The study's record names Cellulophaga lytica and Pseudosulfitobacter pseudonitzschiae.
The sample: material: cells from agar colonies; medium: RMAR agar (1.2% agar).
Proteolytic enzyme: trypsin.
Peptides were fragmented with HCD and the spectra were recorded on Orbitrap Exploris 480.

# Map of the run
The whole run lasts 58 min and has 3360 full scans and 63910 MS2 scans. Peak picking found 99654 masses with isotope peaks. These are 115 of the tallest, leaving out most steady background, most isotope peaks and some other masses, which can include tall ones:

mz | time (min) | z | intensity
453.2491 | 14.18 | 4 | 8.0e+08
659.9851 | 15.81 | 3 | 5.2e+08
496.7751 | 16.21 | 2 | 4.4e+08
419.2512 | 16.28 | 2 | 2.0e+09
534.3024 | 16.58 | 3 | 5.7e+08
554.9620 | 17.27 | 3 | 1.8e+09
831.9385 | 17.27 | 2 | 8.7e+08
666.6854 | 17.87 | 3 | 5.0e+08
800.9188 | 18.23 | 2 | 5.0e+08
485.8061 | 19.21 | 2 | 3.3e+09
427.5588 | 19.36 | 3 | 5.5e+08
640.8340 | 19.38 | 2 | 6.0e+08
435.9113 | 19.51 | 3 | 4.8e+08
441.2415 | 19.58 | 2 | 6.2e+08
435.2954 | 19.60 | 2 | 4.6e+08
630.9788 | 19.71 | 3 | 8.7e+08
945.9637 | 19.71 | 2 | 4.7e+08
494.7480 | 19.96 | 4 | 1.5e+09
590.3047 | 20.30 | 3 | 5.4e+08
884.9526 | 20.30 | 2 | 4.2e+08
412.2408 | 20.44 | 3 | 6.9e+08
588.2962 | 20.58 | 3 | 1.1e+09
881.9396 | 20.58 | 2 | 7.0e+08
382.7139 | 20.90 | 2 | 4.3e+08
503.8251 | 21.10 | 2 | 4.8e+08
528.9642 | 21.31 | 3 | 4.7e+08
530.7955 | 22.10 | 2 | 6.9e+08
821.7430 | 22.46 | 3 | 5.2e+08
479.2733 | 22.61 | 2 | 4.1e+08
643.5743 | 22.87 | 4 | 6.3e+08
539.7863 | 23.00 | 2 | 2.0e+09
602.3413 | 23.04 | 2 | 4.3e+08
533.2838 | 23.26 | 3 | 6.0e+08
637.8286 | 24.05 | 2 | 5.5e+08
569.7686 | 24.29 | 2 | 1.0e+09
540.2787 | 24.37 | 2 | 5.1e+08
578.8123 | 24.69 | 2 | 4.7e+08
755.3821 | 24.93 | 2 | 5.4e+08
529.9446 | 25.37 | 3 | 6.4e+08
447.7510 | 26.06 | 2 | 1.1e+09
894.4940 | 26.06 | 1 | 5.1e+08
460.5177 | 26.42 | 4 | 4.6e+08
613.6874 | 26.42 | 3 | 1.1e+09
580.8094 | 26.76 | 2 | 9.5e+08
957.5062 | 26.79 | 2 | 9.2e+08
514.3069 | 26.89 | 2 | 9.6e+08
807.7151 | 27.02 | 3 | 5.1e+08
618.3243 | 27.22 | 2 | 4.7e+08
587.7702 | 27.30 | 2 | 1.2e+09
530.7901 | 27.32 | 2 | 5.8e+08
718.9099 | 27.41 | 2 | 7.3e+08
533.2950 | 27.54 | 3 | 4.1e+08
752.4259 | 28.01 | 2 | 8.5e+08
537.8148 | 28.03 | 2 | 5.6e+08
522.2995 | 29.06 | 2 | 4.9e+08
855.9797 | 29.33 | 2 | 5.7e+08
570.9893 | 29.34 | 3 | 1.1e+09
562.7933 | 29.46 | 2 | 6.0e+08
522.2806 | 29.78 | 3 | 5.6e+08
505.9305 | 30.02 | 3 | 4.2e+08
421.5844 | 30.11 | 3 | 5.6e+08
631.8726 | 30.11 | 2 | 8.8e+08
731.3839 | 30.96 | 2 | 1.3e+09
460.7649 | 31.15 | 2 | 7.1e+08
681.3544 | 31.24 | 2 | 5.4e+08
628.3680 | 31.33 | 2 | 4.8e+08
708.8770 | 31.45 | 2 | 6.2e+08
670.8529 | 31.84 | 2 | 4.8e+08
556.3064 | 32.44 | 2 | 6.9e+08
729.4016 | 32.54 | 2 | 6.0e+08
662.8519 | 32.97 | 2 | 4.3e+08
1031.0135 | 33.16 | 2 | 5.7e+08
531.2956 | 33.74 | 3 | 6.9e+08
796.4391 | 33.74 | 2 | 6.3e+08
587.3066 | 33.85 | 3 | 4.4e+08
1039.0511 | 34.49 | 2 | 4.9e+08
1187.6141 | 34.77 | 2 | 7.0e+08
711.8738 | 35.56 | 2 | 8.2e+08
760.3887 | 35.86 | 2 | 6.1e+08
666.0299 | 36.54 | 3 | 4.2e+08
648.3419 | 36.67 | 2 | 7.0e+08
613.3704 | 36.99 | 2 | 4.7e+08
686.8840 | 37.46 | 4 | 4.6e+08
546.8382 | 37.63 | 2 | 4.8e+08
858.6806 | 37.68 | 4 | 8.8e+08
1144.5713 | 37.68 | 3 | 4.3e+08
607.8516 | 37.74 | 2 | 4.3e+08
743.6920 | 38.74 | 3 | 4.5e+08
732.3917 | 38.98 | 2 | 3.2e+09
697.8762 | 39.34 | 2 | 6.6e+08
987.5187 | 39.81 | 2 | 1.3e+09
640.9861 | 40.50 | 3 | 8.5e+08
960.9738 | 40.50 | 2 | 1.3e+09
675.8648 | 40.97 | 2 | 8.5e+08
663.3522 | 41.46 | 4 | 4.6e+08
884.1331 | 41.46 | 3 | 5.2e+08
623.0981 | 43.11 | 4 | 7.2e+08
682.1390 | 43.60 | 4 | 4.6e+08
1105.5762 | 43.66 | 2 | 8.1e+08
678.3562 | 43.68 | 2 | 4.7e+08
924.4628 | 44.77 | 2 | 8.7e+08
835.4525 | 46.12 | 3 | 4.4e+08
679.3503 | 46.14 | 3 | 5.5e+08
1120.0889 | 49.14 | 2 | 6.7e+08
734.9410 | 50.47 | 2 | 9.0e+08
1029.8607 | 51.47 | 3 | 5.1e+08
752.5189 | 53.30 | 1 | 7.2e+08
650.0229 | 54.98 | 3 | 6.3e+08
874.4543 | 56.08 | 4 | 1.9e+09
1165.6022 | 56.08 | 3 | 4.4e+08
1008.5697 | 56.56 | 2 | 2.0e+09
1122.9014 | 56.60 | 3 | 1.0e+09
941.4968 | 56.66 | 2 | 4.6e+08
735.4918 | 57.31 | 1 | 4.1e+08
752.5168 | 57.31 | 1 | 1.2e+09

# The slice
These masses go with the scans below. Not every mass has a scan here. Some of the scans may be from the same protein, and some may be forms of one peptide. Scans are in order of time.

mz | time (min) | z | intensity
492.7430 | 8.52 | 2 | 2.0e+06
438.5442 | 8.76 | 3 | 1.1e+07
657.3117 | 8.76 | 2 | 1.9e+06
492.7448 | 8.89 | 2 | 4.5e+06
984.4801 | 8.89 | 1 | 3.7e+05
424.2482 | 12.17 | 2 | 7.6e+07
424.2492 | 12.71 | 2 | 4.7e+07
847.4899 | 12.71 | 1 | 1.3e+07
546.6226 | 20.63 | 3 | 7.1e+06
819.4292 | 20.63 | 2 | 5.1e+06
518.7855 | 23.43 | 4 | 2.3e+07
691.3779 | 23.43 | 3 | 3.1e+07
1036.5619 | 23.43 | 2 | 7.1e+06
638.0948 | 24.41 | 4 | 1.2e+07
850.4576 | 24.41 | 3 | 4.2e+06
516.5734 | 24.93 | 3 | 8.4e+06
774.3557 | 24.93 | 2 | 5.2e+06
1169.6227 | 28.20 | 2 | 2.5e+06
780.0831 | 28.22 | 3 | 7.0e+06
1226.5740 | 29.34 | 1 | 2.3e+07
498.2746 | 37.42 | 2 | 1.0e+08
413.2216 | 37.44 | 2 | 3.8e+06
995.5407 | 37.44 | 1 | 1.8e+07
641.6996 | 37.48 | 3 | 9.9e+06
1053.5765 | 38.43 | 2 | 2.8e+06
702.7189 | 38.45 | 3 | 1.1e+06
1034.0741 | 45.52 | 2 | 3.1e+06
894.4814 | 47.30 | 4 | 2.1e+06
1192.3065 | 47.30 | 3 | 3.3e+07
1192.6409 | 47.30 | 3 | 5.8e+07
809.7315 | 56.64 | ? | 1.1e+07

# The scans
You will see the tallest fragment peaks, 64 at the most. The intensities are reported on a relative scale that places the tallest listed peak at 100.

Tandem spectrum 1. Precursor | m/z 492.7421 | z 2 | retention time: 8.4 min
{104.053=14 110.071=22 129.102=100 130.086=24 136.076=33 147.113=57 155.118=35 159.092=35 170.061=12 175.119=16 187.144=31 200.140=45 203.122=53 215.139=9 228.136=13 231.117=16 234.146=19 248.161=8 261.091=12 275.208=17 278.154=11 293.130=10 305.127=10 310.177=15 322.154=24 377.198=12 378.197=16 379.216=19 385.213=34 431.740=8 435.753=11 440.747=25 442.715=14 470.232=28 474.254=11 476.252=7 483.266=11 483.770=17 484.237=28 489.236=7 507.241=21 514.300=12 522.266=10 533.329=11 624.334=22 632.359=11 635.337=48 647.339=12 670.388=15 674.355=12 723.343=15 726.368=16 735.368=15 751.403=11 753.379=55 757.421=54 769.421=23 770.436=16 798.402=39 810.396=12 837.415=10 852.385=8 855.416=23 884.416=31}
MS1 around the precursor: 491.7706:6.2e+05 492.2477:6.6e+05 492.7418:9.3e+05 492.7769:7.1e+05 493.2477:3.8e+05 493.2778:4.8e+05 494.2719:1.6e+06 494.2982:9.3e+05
Matched peaks:
- y1, 147.113
- y2, 234.146
- y4, 378.197
- y5, 507.241
- y6, 635.337
- y7, 798.402
- y1-18, 129.102
- y1-17, 130.086
- y5-18, 489.236
- a2, 322.154
- Imm-Y, 136.076
- Imm-W, 159.092
Peptide: WYKESGSK
Confidence in the match: firm

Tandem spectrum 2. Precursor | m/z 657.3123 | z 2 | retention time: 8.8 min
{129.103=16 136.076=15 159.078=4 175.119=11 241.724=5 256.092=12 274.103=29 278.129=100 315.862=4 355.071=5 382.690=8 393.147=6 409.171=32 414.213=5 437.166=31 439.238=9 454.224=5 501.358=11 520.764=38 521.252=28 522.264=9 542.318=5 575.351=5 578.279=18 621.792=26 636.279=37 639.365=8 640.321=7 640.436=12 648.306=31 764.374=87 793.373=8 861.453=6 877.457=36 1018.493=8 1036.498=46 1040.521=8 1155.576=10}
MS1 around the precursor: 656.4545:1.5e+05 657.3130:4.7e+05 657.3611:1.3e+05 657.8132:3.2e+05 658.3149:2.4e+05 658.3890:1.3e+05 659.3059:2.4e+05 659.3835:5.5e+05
Matched peaks:
- y1, 175.119
- y2, 278.129
- y4, 521.252
- y5, 636.279
- y6, 764.374
- y6(2+), 382.690
- y7, 877.457
- y8, 1040.521
- y8(2+), 520.764
- y9(2+), 578.279
- y10(2+), 621.792
- b2, 159.078
- b3, 274.103
- b4, 437.166
- b7, 793.373
- b9, 1036.498
- b3-18, 256.092
- b9-18, 1018.493
- a4, 409.171
- p-18(2+), 648.306
- Imm-Y, 136.076
Peptide: ASDYIKDKDCR
Confidence in the match: good

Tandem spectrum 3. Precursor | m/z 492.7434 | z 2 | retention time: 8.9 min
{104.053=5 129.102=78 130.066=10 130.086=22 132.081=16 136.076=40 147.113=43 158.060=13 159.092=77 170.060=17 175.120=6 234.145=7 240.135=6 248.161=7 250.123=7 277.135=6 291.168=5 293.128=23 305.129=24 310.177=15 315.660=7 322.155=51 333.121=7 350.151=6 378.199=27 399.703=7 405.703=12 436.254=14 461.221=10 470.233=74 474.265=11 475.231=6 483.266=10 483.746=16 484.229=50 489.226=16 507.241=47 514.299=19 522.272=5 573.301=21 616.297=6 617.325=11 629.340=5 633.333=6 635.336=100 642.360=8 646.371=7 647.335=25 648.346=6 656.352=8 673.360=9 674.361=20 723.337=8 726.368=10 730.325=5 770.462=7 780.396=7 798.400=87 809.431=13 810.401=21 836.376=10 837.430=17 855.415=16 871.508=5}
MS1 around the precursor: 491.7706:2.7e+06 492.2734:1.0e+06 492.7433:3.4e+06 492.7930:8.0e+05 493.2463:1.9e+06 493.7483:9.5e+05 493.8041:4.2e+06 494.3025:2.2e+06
The same precursor as scan 1. Shared peaks include that scan's y1, y2, y4, y5, y6 and y7.
Matched peaks:
- y1, 147.113
- y2, 234.145
- y3, 291.168
- y4, 378.199
- y5, 507.241
- y6, 635.336
- y7, 798.400
- y7(2+), 399.703
- b2, 350.151
- y1-18, 129.102
- y1-17, 130.086
- y5-18, 489.226
- y6-18, 617.325
- y7-18, 780.396
- b3-17, 461.221
- a2, 322.155
- p-17(2+), 484.229
- Imm-Y, 136.076
- Imm-W, 159.092
Peptide: WYKESGSK
Confidence in the match: firm

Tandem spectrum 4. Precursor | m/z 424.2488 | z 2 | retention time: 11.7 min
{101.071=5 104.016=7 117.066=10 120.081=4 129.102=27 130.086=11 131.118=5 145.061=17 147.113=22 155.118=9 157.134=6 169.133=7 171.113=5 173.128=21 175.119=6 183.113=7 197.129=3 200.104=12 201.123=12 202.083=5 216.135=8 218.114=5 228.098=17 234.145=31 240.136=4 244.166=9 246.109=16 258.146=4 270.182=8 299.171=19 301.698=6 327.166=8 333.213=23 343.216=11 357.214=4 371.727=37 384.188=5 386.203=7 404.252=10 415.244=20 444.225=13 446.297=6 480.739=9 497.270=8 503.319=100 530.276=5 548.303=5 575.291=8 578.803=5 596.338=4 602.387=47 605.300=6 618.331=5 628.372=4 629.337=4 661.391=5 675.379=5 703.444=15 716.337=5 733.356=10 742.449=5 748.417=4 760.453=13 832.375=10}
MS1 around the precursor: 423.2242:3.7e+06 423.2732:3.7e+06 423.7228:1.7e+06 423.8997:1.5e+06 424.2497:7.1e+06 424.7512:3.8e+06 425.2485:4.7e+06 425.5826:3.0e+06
Matched peaks:
- y1, 147.113
- y2, 234.145
- y3, 333.213
- y4, 446.297
- y5, 503.319
- y6, 602.387
- y6(2+), 301.698
- y8, 760.453
- b2, 145.061
- b3, 246.109
- y1-18, 129.102
- y1-17, 130.086
- y2-18, 216.135
- y7-18(2+), 343.216
- y8-18, 742.449
- y8-18(2+), 371.727
- b3-18, 228.098
- b4-18, 327.166
- b5-18, 384.188
- b6-18, 497.270
- b7-18, 596.338
- a2, 117.066
- a3, 218.114
- p-18(2+), 415.244
- internal GI, 171.113
- internal TV-28, 173.128
- internal TV-18, 183.113
- internal TV, 201.123
- internal GTV-18, 240.136
- internal GTV, 258.146
- internal VGI, 270.182
- internal GIVS, 357.214
Peptide: SGTVGIVSK
Confidence in the match: firm

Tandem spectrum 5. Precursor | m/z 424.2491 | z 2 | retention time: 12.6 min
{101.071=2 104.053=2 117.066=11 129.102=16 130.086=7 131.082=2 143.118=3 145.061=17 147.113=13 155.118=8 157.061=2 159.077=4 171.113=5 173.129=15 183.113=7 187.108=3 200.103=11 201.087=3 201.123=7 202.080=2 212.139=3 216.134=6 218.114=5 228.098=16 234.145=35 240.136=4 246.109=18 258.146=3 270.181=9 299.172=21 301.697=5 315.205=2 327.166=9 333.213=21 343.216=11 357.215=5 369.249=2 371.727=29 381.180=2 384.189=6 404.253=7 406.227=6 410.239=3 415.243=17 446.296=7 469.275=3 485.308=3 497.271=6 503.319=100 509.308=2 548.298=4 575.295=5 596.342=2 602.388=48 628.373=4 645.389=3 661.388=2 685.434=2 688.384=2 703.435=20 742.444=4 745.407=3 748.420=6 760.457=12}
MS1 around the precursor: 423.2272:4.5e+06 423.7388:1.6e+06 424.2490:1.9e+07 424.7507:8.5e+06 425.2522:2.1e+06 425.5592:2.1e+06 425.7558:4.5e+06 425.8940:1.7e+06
The same precursor as scan 4. Shared peaks include scan 4's y1, y2, y3, y4, y5, y6, y6(2+) and y8.
Matched peaks:
- y1, 147.113
- y2, 234.145
- y3, 333.213
- y4, 446.296
- y5, 503.319
- y6, 602.388
- y6(2+), 301.697
- y7, 703.435
- y8, 760.457
- b2, 145.061
- b3, 246.109
- y1-18, 129.102
- y1-17, 130.086
- y2-18, 216.134
- y3-18, 315.205
- y5-18, 485.308
- y7-18(2+), 343.216
- y8-18, 742.444
- y8-18(2+), 371.727
- b3-18, 228.098
- b4-18, 327.166
- b5-18, 384.189
- b6-18, 497.271
- b7-18, 596.342
- a2, 117.066
- a3, 218.114
- p-18(2+), 415.243
- internal GT-28, 131.082
- internal GI-28, 143.118
- internal GT, 159.077
- internal GI, 171.113
- internal TV-28, 173.129
- internal TV-18, 183.113
- internal VS, 187.108
- internal TV, 201.123
- internal GTV-18, 240.136
- internal GTV, 258.146
- internal VGI, 270.181
- internal GIVS, 357.215
- internal VGIV, 369.249
Peptide: SGTVGIVSK
Confidence in the match: firm

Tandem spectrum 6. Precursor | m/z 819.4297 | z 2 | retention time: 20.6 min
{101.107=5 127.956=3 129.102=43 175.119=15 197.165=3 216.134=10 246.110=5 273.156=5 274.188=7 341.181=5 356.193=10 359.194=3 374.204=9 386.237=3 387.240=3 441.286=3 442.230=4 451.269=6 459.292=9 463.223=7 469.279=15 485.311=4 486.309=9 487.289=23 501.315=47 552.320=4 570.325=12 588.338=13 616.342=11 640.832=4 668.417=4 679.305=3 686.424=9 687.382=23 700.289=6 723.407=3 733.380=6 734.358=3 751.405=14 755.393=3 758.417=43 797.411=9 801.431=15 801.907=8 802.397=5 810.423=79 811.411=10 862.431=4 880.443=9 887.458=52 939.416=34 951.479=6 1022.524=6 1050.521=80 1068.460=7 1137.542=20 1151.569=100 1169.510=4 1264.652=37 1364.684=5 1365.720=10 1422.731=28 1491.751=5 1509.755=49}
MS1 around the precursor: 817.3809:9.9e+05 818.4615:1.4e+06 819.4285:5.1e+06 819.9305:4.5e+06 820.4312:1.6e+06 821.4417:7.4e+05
Matched peaks:
- y1, 175.119
- y2, 274.188
- y4, 501.315
- y5, 616.342
- y6, 687.382
- y7, 758.417
- y8, 887.458
- y9, 1050.521
- y10, 1151.569
- y11, 1264.652
- y12, 1365.720
- y13, 1422.731
- y14, 1509.755
- b2, 216.134
- b3, 273.156
- b4, 374.204
- b5, 487.289
- b6, 588.338
- b7, 751.405
- b8, 880.443
- b9, 951.479
- b10, 1022.524
- b11, 1137.542
- b13, 1364.684
- y14-18, 1491.751
- b4-18, 356.193
- b5-18, 469.279
- b6-18, 570.325
- b7-18, 733.380
- b8-18, 862.431
- a1, 101.107
- a5, 459.292
- a7, 723.407
- p-18(2+), 810.423
- internal SGT, 246.110
- internal SGTL, 359.194
- internal DQVV, 442.230
Peptide: KSGTLTYEAADQVVR
Confidence in the match: firm

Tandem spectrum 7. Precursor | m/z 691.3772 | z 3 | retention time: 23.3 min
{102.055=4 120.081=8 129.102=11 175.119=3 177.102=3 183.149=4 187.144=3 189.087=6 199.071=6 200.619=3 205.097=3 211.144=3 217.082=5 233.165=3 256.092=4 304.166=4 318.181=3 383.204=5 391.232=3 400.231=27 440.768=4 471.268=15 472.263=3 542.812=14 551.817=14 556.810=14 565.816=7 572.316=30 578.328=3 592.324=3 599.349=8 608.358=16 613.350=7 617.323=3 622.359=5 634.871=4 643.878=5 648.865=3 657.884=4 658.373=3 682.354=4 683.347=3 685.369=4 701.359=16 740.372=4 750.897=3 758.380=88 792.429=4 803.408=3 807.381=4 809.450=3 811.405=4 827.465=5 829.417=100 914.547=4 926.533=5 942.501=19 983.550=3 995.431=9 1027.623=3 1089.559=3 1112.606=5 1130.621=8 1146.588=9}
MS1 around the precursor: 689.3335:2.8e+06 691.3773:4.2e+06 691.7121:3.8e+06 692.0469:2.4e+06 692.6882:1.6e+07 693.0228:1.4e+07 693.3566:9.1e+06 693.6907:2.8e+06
Matched peaks:
- y1, 175.119
- y4, 400.231
- y4(2+), 200.619
- y5, 471.268
- y6, 572.316
- y7, 701.359
- y8, 758.380
- y9, 829.417
- y10, 942.501
- y12, 1146.588
- b2, 217.082
- b6, 617.323
- b8, 827.465
- b9, 926.533
- b10, 983.550
- b11, 1130.621
- b11(2+), 565.816
- b12(2+), 622.359
- y4-17, 383.204
- y7-18, 683.347
- y8-18, 740.372
- y9-18, 811.405
- b2-18, 199.071
- b3-18, 256.092
- b8-18, 809.450
- b11-18, 1112.606
- b11-18(2+), 556.810
- b12-18(2+), 613.350
- b13-18(2+), 648.865
- b16-18(2+), 792.429
- a1, 102.055
- a2, 189.087
- p-18(3+), 685.369
- internal GF-28, 177.102
- internal PI-28, 183.149
- internal GF, 205.097
- internal PI, 211.144
- internal VGF, 304.166
- internal GFI, 318.181
- Imm-F, 120.081
Peptide: ESGSKKPIVGFIAGETAPAGR
Confidence in the match: firm

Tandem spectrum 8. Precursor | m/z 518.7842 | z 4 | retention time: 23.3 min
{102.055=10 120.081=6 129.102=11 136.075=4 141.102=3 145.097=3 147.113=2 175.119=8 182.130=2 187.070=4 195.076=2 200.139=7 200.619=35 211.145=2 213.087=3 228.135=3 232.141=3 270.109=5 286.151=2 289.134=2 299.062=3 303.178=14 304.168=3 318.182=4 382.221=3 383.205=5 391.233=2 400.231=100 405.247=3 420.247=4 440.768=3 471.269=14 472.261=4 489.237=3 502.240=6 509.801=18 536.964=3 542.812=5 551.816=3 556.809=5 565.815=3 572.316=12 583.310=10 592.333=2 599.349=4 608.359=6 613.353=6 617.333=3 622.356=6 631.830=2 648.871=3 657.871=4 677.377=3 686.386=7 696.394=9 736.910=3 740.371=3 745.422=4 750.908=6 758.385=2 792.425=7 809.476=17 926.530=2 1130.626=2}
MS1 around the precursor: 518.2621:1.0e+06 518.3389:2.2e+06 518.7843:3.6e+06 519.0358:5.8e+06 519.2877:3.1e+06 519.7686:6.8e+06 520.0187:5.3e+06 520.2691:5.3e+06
Same neutral mass as scan 7, at another charge and at about the same time. Recurring here: that scan's b11(2+), b12(2+), y1, y4, y4(2+), y5, y6 and y8.
Matched peaks:
- y1, 175.119
- y2, 232.141
- y3, 303.178
- y4, 400.231
- y4(2+), 200.619
- y5, 471.269
- y6, 572.316
- y8, 758.385
- b9, 926.530
- b11, 1130.626
- b11(2+), 565.815
- b12(2+), 622.356
- b13(2+), 657.871
- b14(2+), 686.386
- b15(2+), 750.908
- y3-17, 286.151
- y4-18, 382.221
- y4-17, 383.205
- y8-18, 740.371
- b11-18(2+), 556.809
- b12-18(2+), 613.353
- b13-18(2+), 648.871
- b14-18(2+), 677.377
- b16-18(2+), 792.425
- a1, 102.055
- internal GE, 187.070
- internal PI, 211.145
- internal VGF, 304.168
- internal GFI, 318.182
- Imm-F, 120.081
Peptide: ESGSKKPIVGFIAGETAPAGR
Confidence in the match: firm

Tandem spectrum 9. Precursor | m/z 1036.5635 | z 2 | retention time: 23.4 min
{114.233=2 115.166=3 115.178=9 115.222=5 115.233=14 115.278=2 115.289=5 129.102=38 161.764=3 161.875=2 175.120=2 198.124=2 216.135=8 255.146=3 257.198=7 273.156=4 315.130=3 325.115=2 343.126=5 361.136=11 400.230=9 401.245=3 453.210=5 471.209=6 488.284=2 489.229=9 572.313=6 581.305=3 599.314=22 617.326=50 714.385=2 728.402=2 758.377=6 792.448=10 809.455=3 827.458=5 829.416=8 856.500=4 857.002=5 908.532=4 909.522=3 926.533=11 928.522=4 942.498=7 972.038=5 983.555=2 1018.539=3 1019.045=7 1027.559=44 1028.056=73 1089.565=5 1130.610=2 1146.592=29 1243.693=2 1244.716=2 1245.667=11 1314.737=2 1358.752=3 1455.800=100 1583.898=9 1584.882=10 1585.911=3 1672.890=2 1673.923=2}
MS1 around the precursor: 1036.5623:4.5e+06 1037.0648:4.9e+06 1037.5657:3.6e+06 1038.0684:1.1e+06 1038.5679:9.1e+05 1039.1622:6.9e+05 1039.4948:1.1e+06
Same neutral mass as scan 7, in a different charge state and at about the same time. The peaks in common include scan 7's b11, y1, y4, y6, y8, y9, y10 and y12.
Matched peaks:
- y1, 175.120
- y4, 400.230
- y6, 572.313
- y8, 758.377
- y9, 829.416
- y10, 942.498
- y11, 1089.565
- y12, 1146.592
- y13, 1245.667
- y14, 1358.752
- y15, 1455.800
- y15(2+), 728.402
- y16, 1583.898
- y16(2+), 792.448
- y17(2+), 856.500
- y19(2+), 928.522
- y20(2+), 972.038
- b4, 361.136
- b5, 489.229
- b6, 617.326
- b7, 714.385
- b8, 827.458
- b9, 926.533
- b10, 983.555
- b11, 1130.610
- b12, 1243.693
- b13, 1314.737
- b17, 1672.890
- b4-18, 343.126
- b6-18, 599.314
- b8-18, 809.455
- b9-18, 908.532
- p-18(2+), 1027.559
- p-17(2+), 1028.056
- internal SK-18, 198.124
- internal SK, 216.135
- internal GSK-18, 255.146
- internal KK, 257.198
- internal GSK, 273.156
- y17(2+) iso1, 857.002
Peptide: ESGSKKPIVGFIAGETAPAGR
Confidence in the match: firm

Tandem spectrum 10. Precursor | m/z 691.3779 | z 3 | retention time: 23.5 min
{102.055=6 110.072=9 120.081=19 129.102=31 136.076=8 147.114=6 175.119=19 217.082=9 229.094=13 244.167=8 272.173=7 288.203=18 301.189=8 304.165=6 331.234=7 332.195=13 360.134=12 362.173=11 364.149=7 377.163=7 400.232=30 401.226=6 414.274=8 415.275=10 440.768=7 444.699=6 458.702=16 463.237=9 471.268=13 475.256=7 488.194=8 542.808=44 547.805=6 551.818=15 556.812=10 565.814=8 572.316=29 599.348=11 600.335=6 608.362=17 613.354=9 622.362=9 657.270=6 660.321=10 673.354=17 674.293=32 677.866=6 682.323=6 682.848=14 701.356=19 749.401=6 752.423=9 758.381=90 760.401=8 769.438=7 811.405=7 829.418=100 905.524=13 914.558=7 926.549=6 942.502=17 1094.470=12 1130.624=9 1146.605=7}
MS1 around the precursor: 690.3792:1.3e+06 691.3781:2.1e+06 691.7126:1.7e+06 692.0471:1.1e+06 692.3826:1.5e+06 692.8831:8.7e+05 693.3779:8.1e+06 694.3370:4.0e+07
The same neutral mass as scan 9, in a different charge state and at about the same time. Shared peaks include that scan's b11, y1, y4, y6, y8, y9, y10 and y12.
Matched peaks:
- y1, 175.119
- y4, 400.232
- y5, 471.268
- y6, 572.316
- y7, 701.356
- y8, 758.381
- y9, 829.418
- y10, 942.502
- y12, 1146.605
- b2, 217.082
- b11, 1130.624
- b11(2+), 565.814
- b12(2+), 622.362
- y9-18, 811.405
- y10-17(2+), 463.237
- b11-18(2+), 556.812
- b12-18(2+), 613.354
- b14-17(2+), 677.866
- a1, 102.055
- internal VGF, 304.165
- Imm-F, 120.081
Peptide: ESGSKKPIVGFIAGETAPAGR
Confidence in the match: firm

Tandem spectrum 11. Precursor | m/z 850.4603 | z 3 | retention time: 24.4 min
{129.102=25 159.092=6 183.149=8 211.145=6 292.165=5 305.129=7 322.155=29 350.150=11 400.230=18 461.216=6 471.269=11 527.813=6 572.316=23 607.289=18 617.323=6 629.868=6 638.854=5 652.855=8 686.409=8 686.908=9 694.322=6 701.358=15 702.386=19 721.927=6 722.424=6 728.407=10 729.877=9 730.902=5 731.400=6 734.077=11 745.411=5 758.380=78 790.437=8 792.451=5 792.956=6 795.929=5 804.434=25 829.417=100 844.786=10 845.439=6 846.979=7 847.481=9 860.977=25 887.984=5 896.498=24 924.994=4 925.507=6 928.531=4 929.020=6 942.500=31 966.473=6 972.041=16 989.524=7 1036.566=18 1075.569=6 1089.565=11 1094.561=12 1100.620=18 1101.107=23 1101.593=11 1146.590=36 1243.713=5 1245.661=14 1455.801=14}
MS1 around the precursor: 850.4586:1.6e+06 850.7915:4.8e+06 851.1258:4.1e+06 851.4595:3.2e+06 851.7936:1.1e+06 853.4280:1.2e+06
Compared with scan 9, this peptide measures about 477.25 Da heavier. Recurring here: that scan's y11, y12, y13, y15, y15(2+), y16(2+), y19(2+) and y20(2+). Moved by the same mass: scan 9's b5 to 966.473 (b8 here), b6 to 1094.561 (b9 here).
Matched peaks:
- y4, 400.230
- y5, 471.269
- y6, 572.316
- y7, 701.358
- y8, 758.380
- y9, 829.417
- y10, 942.500
- y11, 1089.565
- y12, 1146.590
- y13, 1245.661
- y15, 1455.801
- y15(2+), 728.407
- y16(2+), 792.451
- y19(2+), 928.531
- y20(2+), 972.041
- y21(2+), 1036.566
- y22(2+), 1100.620
- y22(3+), 734.077
- b2, 350.150
- b4, 607.289
- b5, 694.322
- b8, 966.473
- b9, 1094.561
- b11(2+), 652.855
- b12(2+), 702.386
- b13(2+), 730.902
- b14(2+), 804.434
- b15(2+), 860.977
- b16(2+), 896.498
- b17(2+), 924.994
- b18(2+), 989.524
- b20(2+), 1075.569
- b3-17, 461.216
- b14-17(2+), 795.929
- b16-17(2+), 887.984
- a2, 322.155
- p-17(3+), 844.786
- internal PI-28, 183.149
- internal PI, 211.145
- internal YK, 292.165
- Imm-W, 159.092
- b13(2+) iso1, 731.400
- y16(2+) iso1, 792.956
Peptide: WYKESGSKKPIVGFIAGETAPAGR
Confidence in the match: firm

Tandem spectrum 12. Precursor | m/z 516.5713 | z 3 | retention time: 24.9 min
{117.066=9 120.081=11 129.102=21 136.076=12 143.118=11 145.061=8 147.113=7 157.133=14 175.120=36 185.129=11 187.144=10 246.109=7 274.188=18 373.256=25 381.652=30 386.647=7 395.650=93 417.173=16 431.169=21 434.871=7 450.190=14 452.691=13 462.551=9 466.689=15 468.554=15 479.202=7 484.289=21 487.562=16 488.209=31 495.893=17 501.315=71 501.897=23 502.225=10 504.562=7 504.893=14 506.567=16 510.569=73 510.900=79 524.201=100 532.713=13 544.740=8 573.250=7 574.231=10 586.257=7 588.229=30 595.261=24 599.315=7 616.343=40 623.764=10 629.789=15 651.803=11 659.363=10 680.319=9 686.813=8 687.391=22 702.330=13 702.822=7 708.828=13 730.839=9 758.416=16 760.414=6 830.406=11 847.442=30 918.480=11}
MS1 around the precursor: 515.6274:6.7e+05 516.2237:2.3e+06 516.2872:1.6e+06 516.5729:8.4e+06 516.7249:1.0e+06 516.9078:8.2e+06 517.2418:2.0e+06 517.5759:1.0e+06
Compared with scan 6, this peptide measures about 90.15 Da lighter. Recurring here: that scan's y1, y2, y4, y5 and y7.
Matched peaks:
- y1, 175.120
- y2, 274.188
- y3, 373.256
- y4, 501.315
- y5, 616.343
- y7, 758.416
- y9(2+), 544.740
- y10(2+), 595.261
- y11(2+), 651.803
- y11(3+), 434.871
- y12(2+), 702.330
- y12(3+), 468.554
- y13(2+), 730.839
- y13(3+), 487.562
- b2, 145.061
- b3, 246.109
- y4-17, 484.289
- y5-17, 599.315
- y10-18(2+), 586.257
- a2, 117.066
- p-18(3+), 510.569
- p-17(3+), 510.900
- Imm-Y, 136.076
Peptide: SGTLTYEAADQVVR and a calcium ion in place of two protons (+37.947 Da), position not fixed by the fragments
Confidence in the match: good

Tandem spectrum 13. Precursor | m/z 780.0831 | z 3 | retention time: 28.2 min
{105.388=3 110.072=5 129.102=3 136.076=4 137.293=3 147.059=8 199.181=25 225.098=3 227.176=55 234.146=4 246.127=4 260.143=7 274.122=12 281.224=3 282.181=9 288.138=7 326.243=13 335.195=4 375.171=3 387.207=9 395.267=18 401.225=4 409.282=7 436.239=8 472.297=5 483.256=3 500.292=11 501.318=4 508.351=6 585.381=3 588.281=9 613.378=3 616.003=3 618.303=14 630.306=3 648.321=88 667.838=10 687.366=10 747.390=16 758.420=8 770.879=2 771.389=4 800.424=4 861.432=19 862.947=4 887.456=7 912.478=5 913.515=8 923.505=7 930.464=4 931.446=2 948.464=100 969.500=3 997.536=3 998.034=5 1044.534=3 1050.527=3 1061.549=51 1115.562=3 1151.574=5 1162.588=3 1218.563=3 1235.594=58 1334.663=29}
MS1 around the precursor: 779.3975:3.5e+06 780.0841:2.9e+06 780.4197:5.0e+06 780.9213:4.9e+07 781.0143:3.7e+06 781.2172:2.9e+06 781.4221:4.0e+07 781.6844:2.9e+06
Compared with scan 6, this peptide measures about 700.38 Da heavier. The peaks in common include that scan's y4, y7, y8, y9 and y10.
Matched peaks:
- y4, 501.318
- y7, 758.420
- y8, 887.456
- y9, 1050.527
- y10, 1151.574
- y16(2+), 862.947
- y17(2+), 912.478
- y19(2+), 997.536
- Imm-Y, 136.076
- y19(2+) iso1, 998.034
Peptide: SGTVGIVSKSGTLTYEAADQVVR
Confidence in the match: good

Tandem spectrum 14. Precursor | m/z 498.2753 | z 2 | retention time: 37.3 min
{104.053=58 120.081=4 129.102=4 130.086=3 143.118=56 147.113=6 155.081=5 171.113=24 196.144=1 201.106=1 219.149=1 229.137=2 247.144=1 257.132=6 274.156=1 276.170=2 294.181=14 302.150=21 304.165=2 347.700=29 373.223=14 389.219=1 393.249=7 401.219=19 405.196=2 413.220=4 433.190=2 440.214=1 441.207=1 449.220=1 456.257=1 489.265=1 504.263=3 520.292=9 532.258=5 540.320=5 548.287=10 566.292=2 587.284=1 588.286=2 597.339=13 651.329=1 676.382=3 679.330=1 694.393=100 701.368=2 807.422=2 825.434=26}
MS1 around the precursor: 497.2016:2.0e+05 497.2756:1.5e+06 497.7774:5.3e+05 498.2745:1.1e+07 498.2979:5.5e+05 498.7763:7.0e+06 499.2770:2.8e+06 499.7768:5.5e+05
Matched peaks:
- y1, 147.113
- y2, 294.181
- y3, 393.249
- y4, 540.320
- y5, 597.339
- y6, 694.393
- y6(2+), 347.700
- y7, 825.434
- y7(2+), 413.220
- b2, 171.113
- b3, 302.150
- y1-18, 129.102
- y1-17, 130.086
- y2-18, 276.170
- a2, 143.118
- a3, 274.156
- p-18(2+), 489.265
- internal PG, 155.081
- internal FV-28, 219.149
- internal FV, 247.144
- internal GFV, 304.165
- internal PGFV, 401.219
- internal MPGF, 433.190
- internal PGFVF, 548.287
- Imm-M, 104.053
- Imm-F, 120.081
Peptide: GIMPGFVFK
Confidence in the match: firm

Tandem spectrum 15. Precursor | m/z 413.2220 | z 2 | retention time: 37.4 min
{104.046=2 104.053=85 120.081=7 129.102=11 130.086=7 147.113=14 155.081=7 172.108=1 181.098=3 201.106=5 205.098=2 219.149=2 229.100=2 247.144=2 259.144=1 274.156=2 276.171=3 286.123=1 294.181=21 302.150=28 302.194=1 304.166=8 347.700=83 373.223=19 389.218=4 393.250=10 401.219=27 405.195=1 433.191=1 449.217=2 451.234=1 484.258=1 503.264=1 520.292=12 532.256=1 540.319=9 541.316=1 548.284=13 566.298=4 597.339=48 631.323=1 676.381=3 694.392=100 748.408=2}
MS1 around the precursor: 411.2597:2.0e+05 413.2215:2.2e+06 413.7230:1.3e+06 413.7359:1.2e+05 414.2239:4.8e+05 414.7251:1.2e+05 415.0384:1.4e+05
Relative to scan 14, the neutral mass is about 170.11 Da lighter. The two peak together, so the shorter may have broken off the longer in the ion source. The peaks in common include that scan's y1, y2, y3, y4, y5, y6 and y6(2+).
Matched peaks:
- y1, 147.113
- y2, 294.181
- y3, 393.250
- y4, 540.319
- y5, 597.339
- y6, 694.392
- y6(2+), 347.700
- b2, 229.100
- b3, 286.123
- b4, 433.191
- b5, 532.256
- y1-18, 129.102
- y1-17, 130.086
- y2-18, 276.171
- a2, 201.106
- a4, 405.195
- internal PG, 155.081
- internal GF, 205.098
- internal FV-28, 219.149
- internal FV, 247.144
- internal PGF, 302.150
- internal GFV, 304.166
- internal PGFV, 401.219
- internal GFVF, 451.234
- internal PGFVF, 548.284
- Imm-M, 104.053
- Imm-F, 120.081
Peptide: MPGFVFK
Confidence in the match: firm

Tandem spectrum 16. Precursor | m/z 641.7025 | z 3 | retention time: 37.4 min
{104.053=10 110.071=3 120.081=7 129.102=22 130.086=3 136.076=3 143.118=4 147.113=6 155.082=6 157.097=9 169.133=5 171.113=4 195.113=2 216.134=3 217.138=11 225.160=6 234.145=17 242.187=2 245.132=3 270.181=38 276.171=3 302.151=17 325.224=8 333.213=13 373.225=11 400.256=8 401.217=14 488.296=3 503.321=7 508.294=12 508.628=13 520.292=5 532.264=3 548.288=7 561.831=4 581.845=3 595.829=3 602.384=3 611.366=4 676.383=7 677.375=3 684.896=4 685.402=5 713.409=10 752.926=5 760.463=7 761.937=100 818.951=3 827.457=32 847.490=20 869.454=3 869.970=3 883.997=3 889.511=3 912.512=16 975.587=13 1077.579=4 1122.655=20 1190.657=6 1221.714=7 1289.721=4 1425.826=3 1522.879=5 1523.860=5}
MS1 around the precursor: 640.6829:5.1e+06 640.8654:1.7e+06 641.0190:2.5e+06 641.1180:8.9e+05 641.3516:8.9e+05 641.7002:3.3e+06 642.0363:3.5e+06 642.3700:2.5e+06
Compared with scan 5, the neutral mass is about 1075.60 Da heavier. Recurring here: scan 5's y1, y2, y3, y5, y6 and y8.
Matched peaks:
- y1, 147.113
- y2, 234.145
- y3, 333.213
- y5, 503.321
- y6, 602.384
- y8, 760.463
- y9, 847.490
- y10, 975.587
- y10(2+), 488.296
- y11, 1122.655
- y11(2+), 561.831
- y12, 1221.714
- y12(2+), 611.366
- y13(2+), 684.896
- y14, 1425.826
- y14(2+), 713.409
- y15, 1522.879
- y15(2+), 761.937
- y16(2+), 827.457
- y17(2+), 883.997
- y18(2+), 912.512
- b2, 157.097
- b3, 270.181
- b4, 401.217
- y1-17, 130.086
- y2-18, 216.134
- y13-17(2+), 676.383
- y15-18(2+), 752.926
- y16-17(2+), 818.951
- a2, 129.102
- a3, 242.187
- a4, 373.225
- internal GI-28, 143.118
- internal PG, 155.082
- internal GI, 171.113
- internal IM-28, 217.138
- internal IM, 245.132
- internal FK, 276.171
- internal PGF, 302.151
- internal PGFVF, 548.288
- Imm-M, 104.053
- Imm-F, 120.081
- y13(2+) iso1, 685.402
Peptide: VGIMPGFVFKSGTVGIVSK
Confidence in the match: good

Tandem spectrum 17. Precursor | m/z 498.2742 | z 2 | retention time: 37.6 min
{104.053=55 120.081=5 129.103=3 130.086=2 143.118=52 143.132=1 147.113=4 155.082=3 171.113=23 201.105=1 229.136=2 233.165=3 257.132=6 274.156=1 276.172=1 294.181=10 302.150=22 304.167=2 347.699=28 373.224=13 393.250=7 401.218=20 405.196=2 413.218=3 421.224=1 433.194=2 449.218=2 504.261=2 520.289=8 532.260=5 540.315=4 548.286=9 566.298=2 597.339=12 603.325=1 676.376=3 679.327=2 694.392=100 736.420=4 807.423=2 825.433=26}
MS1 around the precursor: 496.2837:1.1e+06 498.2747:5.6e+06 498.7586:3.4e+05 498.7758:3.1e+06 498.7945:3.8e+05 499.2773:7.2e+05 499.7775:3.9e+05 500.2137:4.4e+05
The same precursor as scan 14 and at about the same time. Recurring here: scan 14's y2, y3, y4, y5, y6, y6(2+), y7 and y7(2+).
Matched peaks:
- y1, 147.113
- y2, 294.181
- y3, 393.250
- y4, 540.315
- y5, 597.339
- y6, 694.392
- y6(2+), 347.699
- y7, 825.433
- y7(2+), 413.218
- b2, 171.113
- b3, 302.150
- y1-18, 129.103
- y1-17, 130.086
- y2-18, 276.172
- a2, 143.118
- a3, 274.156
- internal PG, 155.082
- internal GFV, 304.167
- internal PGFV, 401.218
- internal PGFVF, 548.286
- Imm-M, 104.053
- Imm-F, 120.081
Peptide: GIMPGFVFK
Confidence in the match: firm

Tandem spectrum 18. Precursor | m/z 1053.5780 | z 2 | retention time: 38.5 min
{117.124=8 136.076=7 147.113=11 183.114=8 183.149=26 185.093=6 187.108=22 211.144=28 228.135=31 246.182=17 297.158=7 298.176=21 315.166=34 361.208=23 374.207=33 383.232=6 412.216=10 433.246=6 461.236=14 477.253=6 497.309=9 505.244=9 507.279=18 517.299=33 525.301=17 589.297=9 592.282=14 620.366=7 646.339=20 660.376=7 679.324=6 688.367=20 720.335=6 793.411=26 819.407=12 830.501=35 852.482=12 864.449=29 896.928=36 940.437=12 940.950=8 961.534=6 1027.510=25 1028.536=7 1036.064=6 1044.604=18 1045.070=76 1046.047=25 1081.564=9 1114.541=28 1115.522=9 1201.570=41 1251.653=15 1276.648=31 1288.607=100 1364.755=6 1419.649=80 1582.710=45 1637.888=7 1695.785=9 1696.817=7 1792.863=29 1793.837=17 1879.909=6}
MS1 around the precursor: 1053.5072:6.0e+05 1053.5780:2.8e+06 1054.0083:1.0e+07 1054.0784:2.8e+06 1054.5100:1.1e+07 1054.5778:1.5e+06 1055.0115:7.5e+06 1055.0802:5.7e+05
Matched peaks:
- y1, 147.113
- y5, 507.279
- y6, 620.366
- y8, 830.501
- y11, 1081.564
- y13, 1251.653
- y14, 1364.755
- y17, 1637.888
- b14, 1276.648
- y12-17(2+), 589.297
- p-17(2+), 1045.070
Peptide: QGLGITTAIGIGGDPIIGTTTK + a sodium ion in place of a proton (+21.982 Da) (site open)
Confidence in the match: tentative

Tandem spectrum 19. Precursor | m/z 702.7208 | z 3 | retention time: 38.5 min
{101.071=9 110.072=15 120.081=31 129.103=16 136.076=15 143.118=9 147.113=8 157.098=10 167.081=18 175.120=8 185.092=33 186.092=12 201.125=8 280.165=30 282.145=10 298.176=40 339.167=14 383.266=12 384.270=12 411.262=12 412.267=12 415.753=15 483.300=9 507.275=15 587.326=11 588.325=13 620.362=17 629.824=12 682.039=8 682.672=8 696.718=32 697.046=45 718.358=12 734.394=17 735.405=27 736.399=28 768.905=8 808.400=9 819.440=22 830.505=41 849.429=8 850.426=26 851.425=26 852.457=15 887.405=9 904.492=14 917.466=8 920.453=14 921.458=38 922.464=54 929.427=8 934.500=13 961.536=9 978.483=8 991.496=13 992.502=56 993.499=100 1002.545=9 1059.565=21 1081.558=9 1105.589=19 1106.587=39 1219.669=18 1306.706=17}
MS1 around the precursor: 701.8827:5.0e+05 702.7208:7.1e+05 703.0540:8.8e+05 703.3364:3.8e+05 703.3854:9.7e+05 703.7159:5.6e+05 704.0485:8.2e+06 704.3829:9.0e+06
Matched peaks: no ion series assigned
Peptide: not identified

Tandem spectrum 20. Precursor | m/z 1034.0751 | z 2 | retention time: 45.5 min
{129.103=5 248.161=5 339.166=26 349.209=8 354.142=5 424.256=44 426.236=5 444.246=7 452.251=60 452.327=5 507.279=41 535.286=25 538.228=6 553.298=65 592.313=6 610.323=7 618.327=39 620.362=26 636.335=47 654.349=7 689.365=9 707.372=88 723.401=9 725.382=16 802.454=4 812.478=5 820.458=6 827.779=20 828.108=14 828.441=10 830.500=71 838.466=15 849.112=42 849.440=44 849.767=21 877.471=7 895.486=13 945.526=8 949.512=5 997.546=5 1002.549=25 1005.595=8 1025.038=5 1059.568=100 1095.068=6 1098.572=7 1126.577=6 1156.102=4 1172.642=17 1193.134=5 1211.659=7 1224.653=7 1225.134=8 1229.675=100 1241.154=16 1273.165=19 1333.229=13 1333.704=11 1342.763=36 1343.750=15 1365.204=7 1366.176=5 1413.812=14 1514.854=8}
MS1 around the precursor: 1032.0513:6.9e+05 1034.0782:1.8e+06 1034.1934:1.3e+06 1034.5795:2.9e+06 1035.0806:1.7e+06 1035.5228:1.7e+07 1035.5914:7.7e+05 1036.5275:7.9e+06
Matched peaks:
- y2, 248.161
- y3, 349.209
- y5, 507.279
- y6, 620.362
- y8, 830.500
- y9, 945.526
- y10, 1002.549
- y11, 1059.568
- y13, 1229.675
- y14, 1342.763
- y16, 1514.854
- b4, 339.166
- b5, 452.251
- b6, 553.298
- b7, 654.349
- b8, 725.382
- b9, 838.466
- b10, 895.486
- y1-18, 129.103
- y13-18, 1211.659
- b6-18, 535.286
- b7-18, 636.335
- b8-18, 707.372
- b9-18, 820.458
- b10-18, 877.471
- a5, 424.256
Peptide: [-17.0265]-QGLGITTAIGIGGDPIIGTTTK
Confidence in the match: firm

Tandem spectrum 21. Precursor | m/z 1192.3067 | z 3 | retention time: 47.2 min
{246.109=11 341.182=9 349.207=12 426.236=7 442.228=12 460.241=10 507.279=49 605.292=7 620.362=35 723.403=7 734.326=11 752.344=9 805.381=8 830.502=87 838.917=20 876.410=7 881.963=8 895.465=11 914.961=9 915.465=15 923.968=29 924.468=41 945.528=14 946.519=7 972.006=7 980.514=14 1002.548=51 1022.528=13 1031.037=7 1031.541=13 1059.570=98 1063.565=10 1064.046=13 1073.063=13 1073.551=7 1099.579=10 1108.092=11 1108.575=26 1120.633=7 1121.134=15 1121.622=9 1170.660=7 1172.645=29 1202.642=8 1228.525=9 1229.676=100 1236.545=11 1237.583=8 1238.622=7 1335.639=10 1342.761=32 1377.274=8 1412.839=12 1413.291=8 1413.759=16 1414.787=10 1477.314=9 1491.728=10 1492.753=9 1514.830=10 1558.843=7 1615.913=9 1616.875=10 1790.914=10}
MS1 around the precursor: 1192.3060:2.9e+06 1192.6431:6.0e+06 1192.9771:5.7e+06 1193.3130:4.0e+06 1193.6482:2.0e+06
Relative to scan 20, the neutral mass is about 1507.76 Da heavier. The peaks in common include that scan's y6, y8, y9, y10, y11, y13, y14 and y16.
Matched peaks:
- y3, 349.207
- y5, 507.279
- y6, 620.362
- y8, 830.502
- y9, 945.528
- y10, 1002.548
- y11, 1059.570
- y12, 1172.645
- y13, 1229.676
- y14, 1342.761
- y16, 1514.830
- y17, 1615.913
- y23(2+), 1120.633
- b3, 246.109
- b5, 460.241
- b7, 752.344
- b13, 1335.639
- b14, 1491.728
- b16(2+), 838.917
- b17(2+), 895.465
- b18(2+), 923.968
- b19(2+), 980.514
- b20(2+), 1031.037
- b4-18, 341.182
- b5-18, 442.228
- b6-18, 605.292
- b7-18, 734.326
- b8-18, 805.381
- b9-18, 876.410
- b18-18(2+), 914.961
- b18-17(2+), 915.465
- b19-17(2+), 972.006
- b20-17(2+), 1022.528
- b22-17(2+), 1108.575
- b18(2+) iso1, 924.468
- b20(2+) iso1, 1031.541
- y23(2+) iso1, 1121.134
Peptide: SGTLTYEAADQVVRQGLGITTAIGIGGDPIIGTTTK
Confidence in the match: firm

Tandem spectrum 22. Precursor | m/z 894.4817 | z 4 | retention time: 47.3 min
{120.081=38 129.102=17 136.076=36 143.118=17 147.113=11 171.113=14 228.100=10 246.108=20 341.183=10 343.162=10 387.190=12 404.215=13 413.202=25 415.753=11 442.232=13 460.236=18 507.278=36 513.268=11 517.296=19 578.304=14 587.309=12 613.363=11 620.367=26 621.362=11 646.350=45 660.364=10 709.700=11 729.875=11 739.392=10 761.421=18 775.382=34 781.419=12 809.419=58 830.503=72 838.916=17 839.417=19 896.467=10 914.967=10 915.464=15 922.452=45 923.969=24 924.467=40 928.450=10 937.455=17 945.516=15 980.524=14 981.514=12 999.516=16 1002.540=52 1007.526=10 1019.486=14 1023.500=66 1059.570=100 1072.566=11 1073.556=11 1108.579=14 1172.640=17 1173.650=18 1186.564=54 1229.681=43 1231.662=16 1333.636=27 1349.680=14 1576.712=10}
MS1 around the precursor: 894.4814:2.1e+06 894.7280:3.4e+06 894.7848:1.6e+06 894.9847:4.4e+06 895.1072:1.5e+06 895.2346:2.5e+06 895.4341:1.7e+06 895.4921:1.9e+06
Same neutral mass as scan 21, in a different charge state and at about the same time. The peaks in common include scan 21's y5, y6, y8, y9, y10, y11, y12 and y13.
Matched peaks:
- y1, 147.113
- y5, 507.278
- y6, 620.367
- y8, 830.503
- y8(2+), 415.753
- y9, 945.516
- y10, 1002.540
- y11, 1059.570
- y12, 1172.640
- y13, 1229.681
- b3, 246.108
- b5, 460.236
- b16(2+), 838.916
- b18(2+), 923.969
- b19(2+), 980.524
- y1-18, 129.102
- b3-18, 228.100
- b4-18, 341.183
- b5-18, 442.232
- b18-18(2+), 914.967
- b18-17(2+), 915.464
- b21-18(2+), 1072.566
- b22-17(2+), 1108.579
- internal GL-28, 143.118
- internal GL, 171.113
- internal DQV, 343.162
- Imm-Y, 136.076
- b16(2+) iso1, 839.417
- b18(2+) iso1, 924.467
- y12 iso1, 1173.650
Peptide: SGTLTYEAADQVVRQGLGITTAIGIGGDPIIGTTTK
Confidence in the match: good
Likely co-fragmented peptide: ADKFALYPTVDGAFYTFEELQEK [z=3] - y3 404.215, y4 517.296, y6 775.382, b7 809.419, y7 922.452, b9 1007.526, y8 1023.500, y9 1186.564, y10 1333.636, b13 1349.680, y13 1576.712

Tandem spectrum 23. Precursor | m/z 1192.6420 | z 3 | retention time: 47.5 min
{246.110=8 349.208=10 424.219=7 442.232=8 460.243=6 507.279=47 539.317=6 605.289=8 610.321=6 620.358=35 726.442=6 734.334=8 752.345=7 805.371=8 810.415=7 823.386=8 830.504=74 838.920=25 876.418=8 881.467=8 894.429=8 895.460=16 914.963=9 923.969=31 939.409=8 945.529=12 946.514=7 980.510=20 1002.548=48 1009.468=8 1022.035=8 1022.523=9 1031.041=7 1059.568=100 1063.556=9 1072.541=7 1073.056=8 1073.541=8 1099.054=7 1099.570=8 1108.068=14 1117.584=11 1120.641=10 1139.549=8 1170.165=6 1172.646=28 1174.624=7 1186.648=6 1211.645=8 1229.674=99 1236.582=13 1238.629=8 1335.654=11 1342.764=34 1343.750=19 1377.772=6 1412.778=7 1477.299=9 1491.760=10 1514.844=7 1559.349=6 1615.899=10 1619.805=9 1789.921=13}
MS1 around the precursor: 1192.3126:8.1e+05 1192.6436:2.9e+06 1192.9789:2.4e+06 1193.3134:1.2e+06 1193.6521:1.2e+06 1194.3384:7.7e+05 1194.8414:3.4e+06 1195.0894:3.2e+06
Matched peaks:
- y3, 349.208
- y5, 507.279
- y6, 620.358
- y8, 830.504
- y9, 945.529
- y10, 1002.548
- y11, 1059.568
- y12, 1172.646
- y13, 1229.674
- y14, 1342.764
- y16, 1514.844
- y17, 1615.899
- y23(2+), 1120.641
- y24(2+), 1170.165
- b3, 246.110
- b5, 460.243
- b7, 752.345
- b8, 823.386
- b9, 894.429
- b12, 1236.582
- b13, 1335.654
- b14, 1491.760
- b15, 1619.805
- b15(2+), 810.415
- b16(2+), 838.920
- b17, 1789.921
- b17(2+), 895.460
- b18(2+), 923.969
- b19(2+), 980.510
- b20(2+), 1031.041
- y13-18, 1211.645
- b5-18, 442.232
- b6-18, 605.289
- b7-18, 734.334
- b8-18, 805.371
- b9-18, 876.418
- b18-18(2+), 914.963
- b20-18(2+), 1022.035
- b20-17(2+), 1022.523
- b21-18(2+), 1072.541
- b21-17(2+), 1073.056
- b22-18(2+), 1108.068
- p-17(3+), 1186.648
Peptide: SGTLTYEAADQVVRQGLGITTAIGIGGDPIIGTTTK picked at isotope +1
Confidence in the match: firm

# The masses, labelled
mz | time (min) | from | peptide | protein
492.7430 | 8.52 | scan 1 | WYKESGSK | sucD
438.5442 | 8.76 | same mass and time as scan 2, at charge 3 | ASDYIKDKDCR | sucD
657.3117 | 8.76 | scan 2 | ASDYIKDKDCR | sucD
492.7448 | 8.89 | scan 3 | WYKESGSK | sucD
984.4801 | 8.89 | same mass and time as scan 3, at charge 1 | WYKESGSK | sucD
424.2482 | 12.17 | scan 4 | SGTVGIVSK | sucD
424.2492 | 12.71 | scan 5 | SGTVGIVSK | sucD
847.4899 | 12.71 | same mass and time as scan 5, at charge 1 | SGTVGIVSK | sucD
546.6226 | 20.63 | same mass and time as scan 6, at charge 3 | KSGTLTYEAADQVVR | sucD
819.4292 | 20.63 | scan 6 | KSGTLTYEAADQVVR | sucD
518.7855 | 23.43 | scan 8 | ESGSKKPIVGFIAGETAPAGR | sucD
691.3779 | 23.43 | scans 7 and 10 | ESGSKKPIVGFIAGETAPAGR | sucD
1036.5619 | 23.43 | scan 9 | ESGSKKPIVGFIAGETAPAGR | sucD
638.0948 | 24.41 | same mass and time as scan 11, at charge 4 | WYKESGSKKPIVGFIAGETAPAGR | sucD
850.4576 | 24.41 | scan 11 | WYKESGSKKPIVGFIAGETAPAGR | sucD
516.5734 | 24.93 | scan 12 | SGTLTYEAADQVVR with a calcium ion in place of two protons (+37.947 Da); the site is not settled | sucD
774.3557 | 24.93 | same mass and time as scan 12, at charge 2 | SGTLTYEAADQVVR and a calcium ion in place of two protons (+37.947 Da), position not fixed by the fragments | sucD
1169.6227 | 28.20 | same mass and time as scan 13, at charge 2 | SGTVGIVSKSGTLTYEAADQVVR | sucD
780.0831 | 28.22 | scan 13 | SGTVGIVSKSGTLTYEAADQVVR | sucD
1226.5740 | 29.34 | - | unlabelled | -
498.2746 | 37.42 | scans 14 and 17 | GIMPGFVFK | sucD
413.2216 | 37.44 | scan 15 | MPGFVFK | sucD
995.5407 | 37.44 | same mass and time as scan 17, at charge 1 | GIMPGFVFK | sucD
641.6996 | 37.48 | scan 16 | VGIMPGFVFKSGTVGIVSK | sucD
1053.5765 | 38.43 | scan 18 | QGLGITTAIGIGGDPIIGTTTK with a sodium ion in place of a proton (+21.982 Da); the site is not settled (only a guess) | sucD, if the peptide is right
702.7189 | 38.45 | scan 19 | unlabelled | -
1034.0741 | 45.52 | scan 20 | [-17.0265]-QGLGITTAIGIGGDPIIGTTTK | sucD
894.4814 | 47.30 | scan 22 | SGTLTYEAADQVVRQGLGITTAIGIGGDPIIGTTTK | sucD
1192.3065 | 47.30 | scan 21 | SGTLTYEAADQVVRQGLGITTAIGIGGDPIIGTTTK | sucD
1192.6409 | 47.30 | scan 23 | SGTLTYEAADQVVRQGLGITTAIGIGGDPIIGTTTK picked at isotope +1 | sucD
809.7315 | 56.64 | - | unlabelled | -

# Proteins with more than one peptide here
- Scans 1, 2, 3, 4, 5, 6, 7, 8, 9, 10, 11, 12, 13, 14, 15, 16, 17, 20, 21, 22 and 23: 13 peptides of Succinate--CoA ligase [ADP-forming] subunit alpha (sucD, F0RCP9). These scans cover residues 108-118, 135-189 and 221-244 of its 290 residues. Scan 18 may belong here too.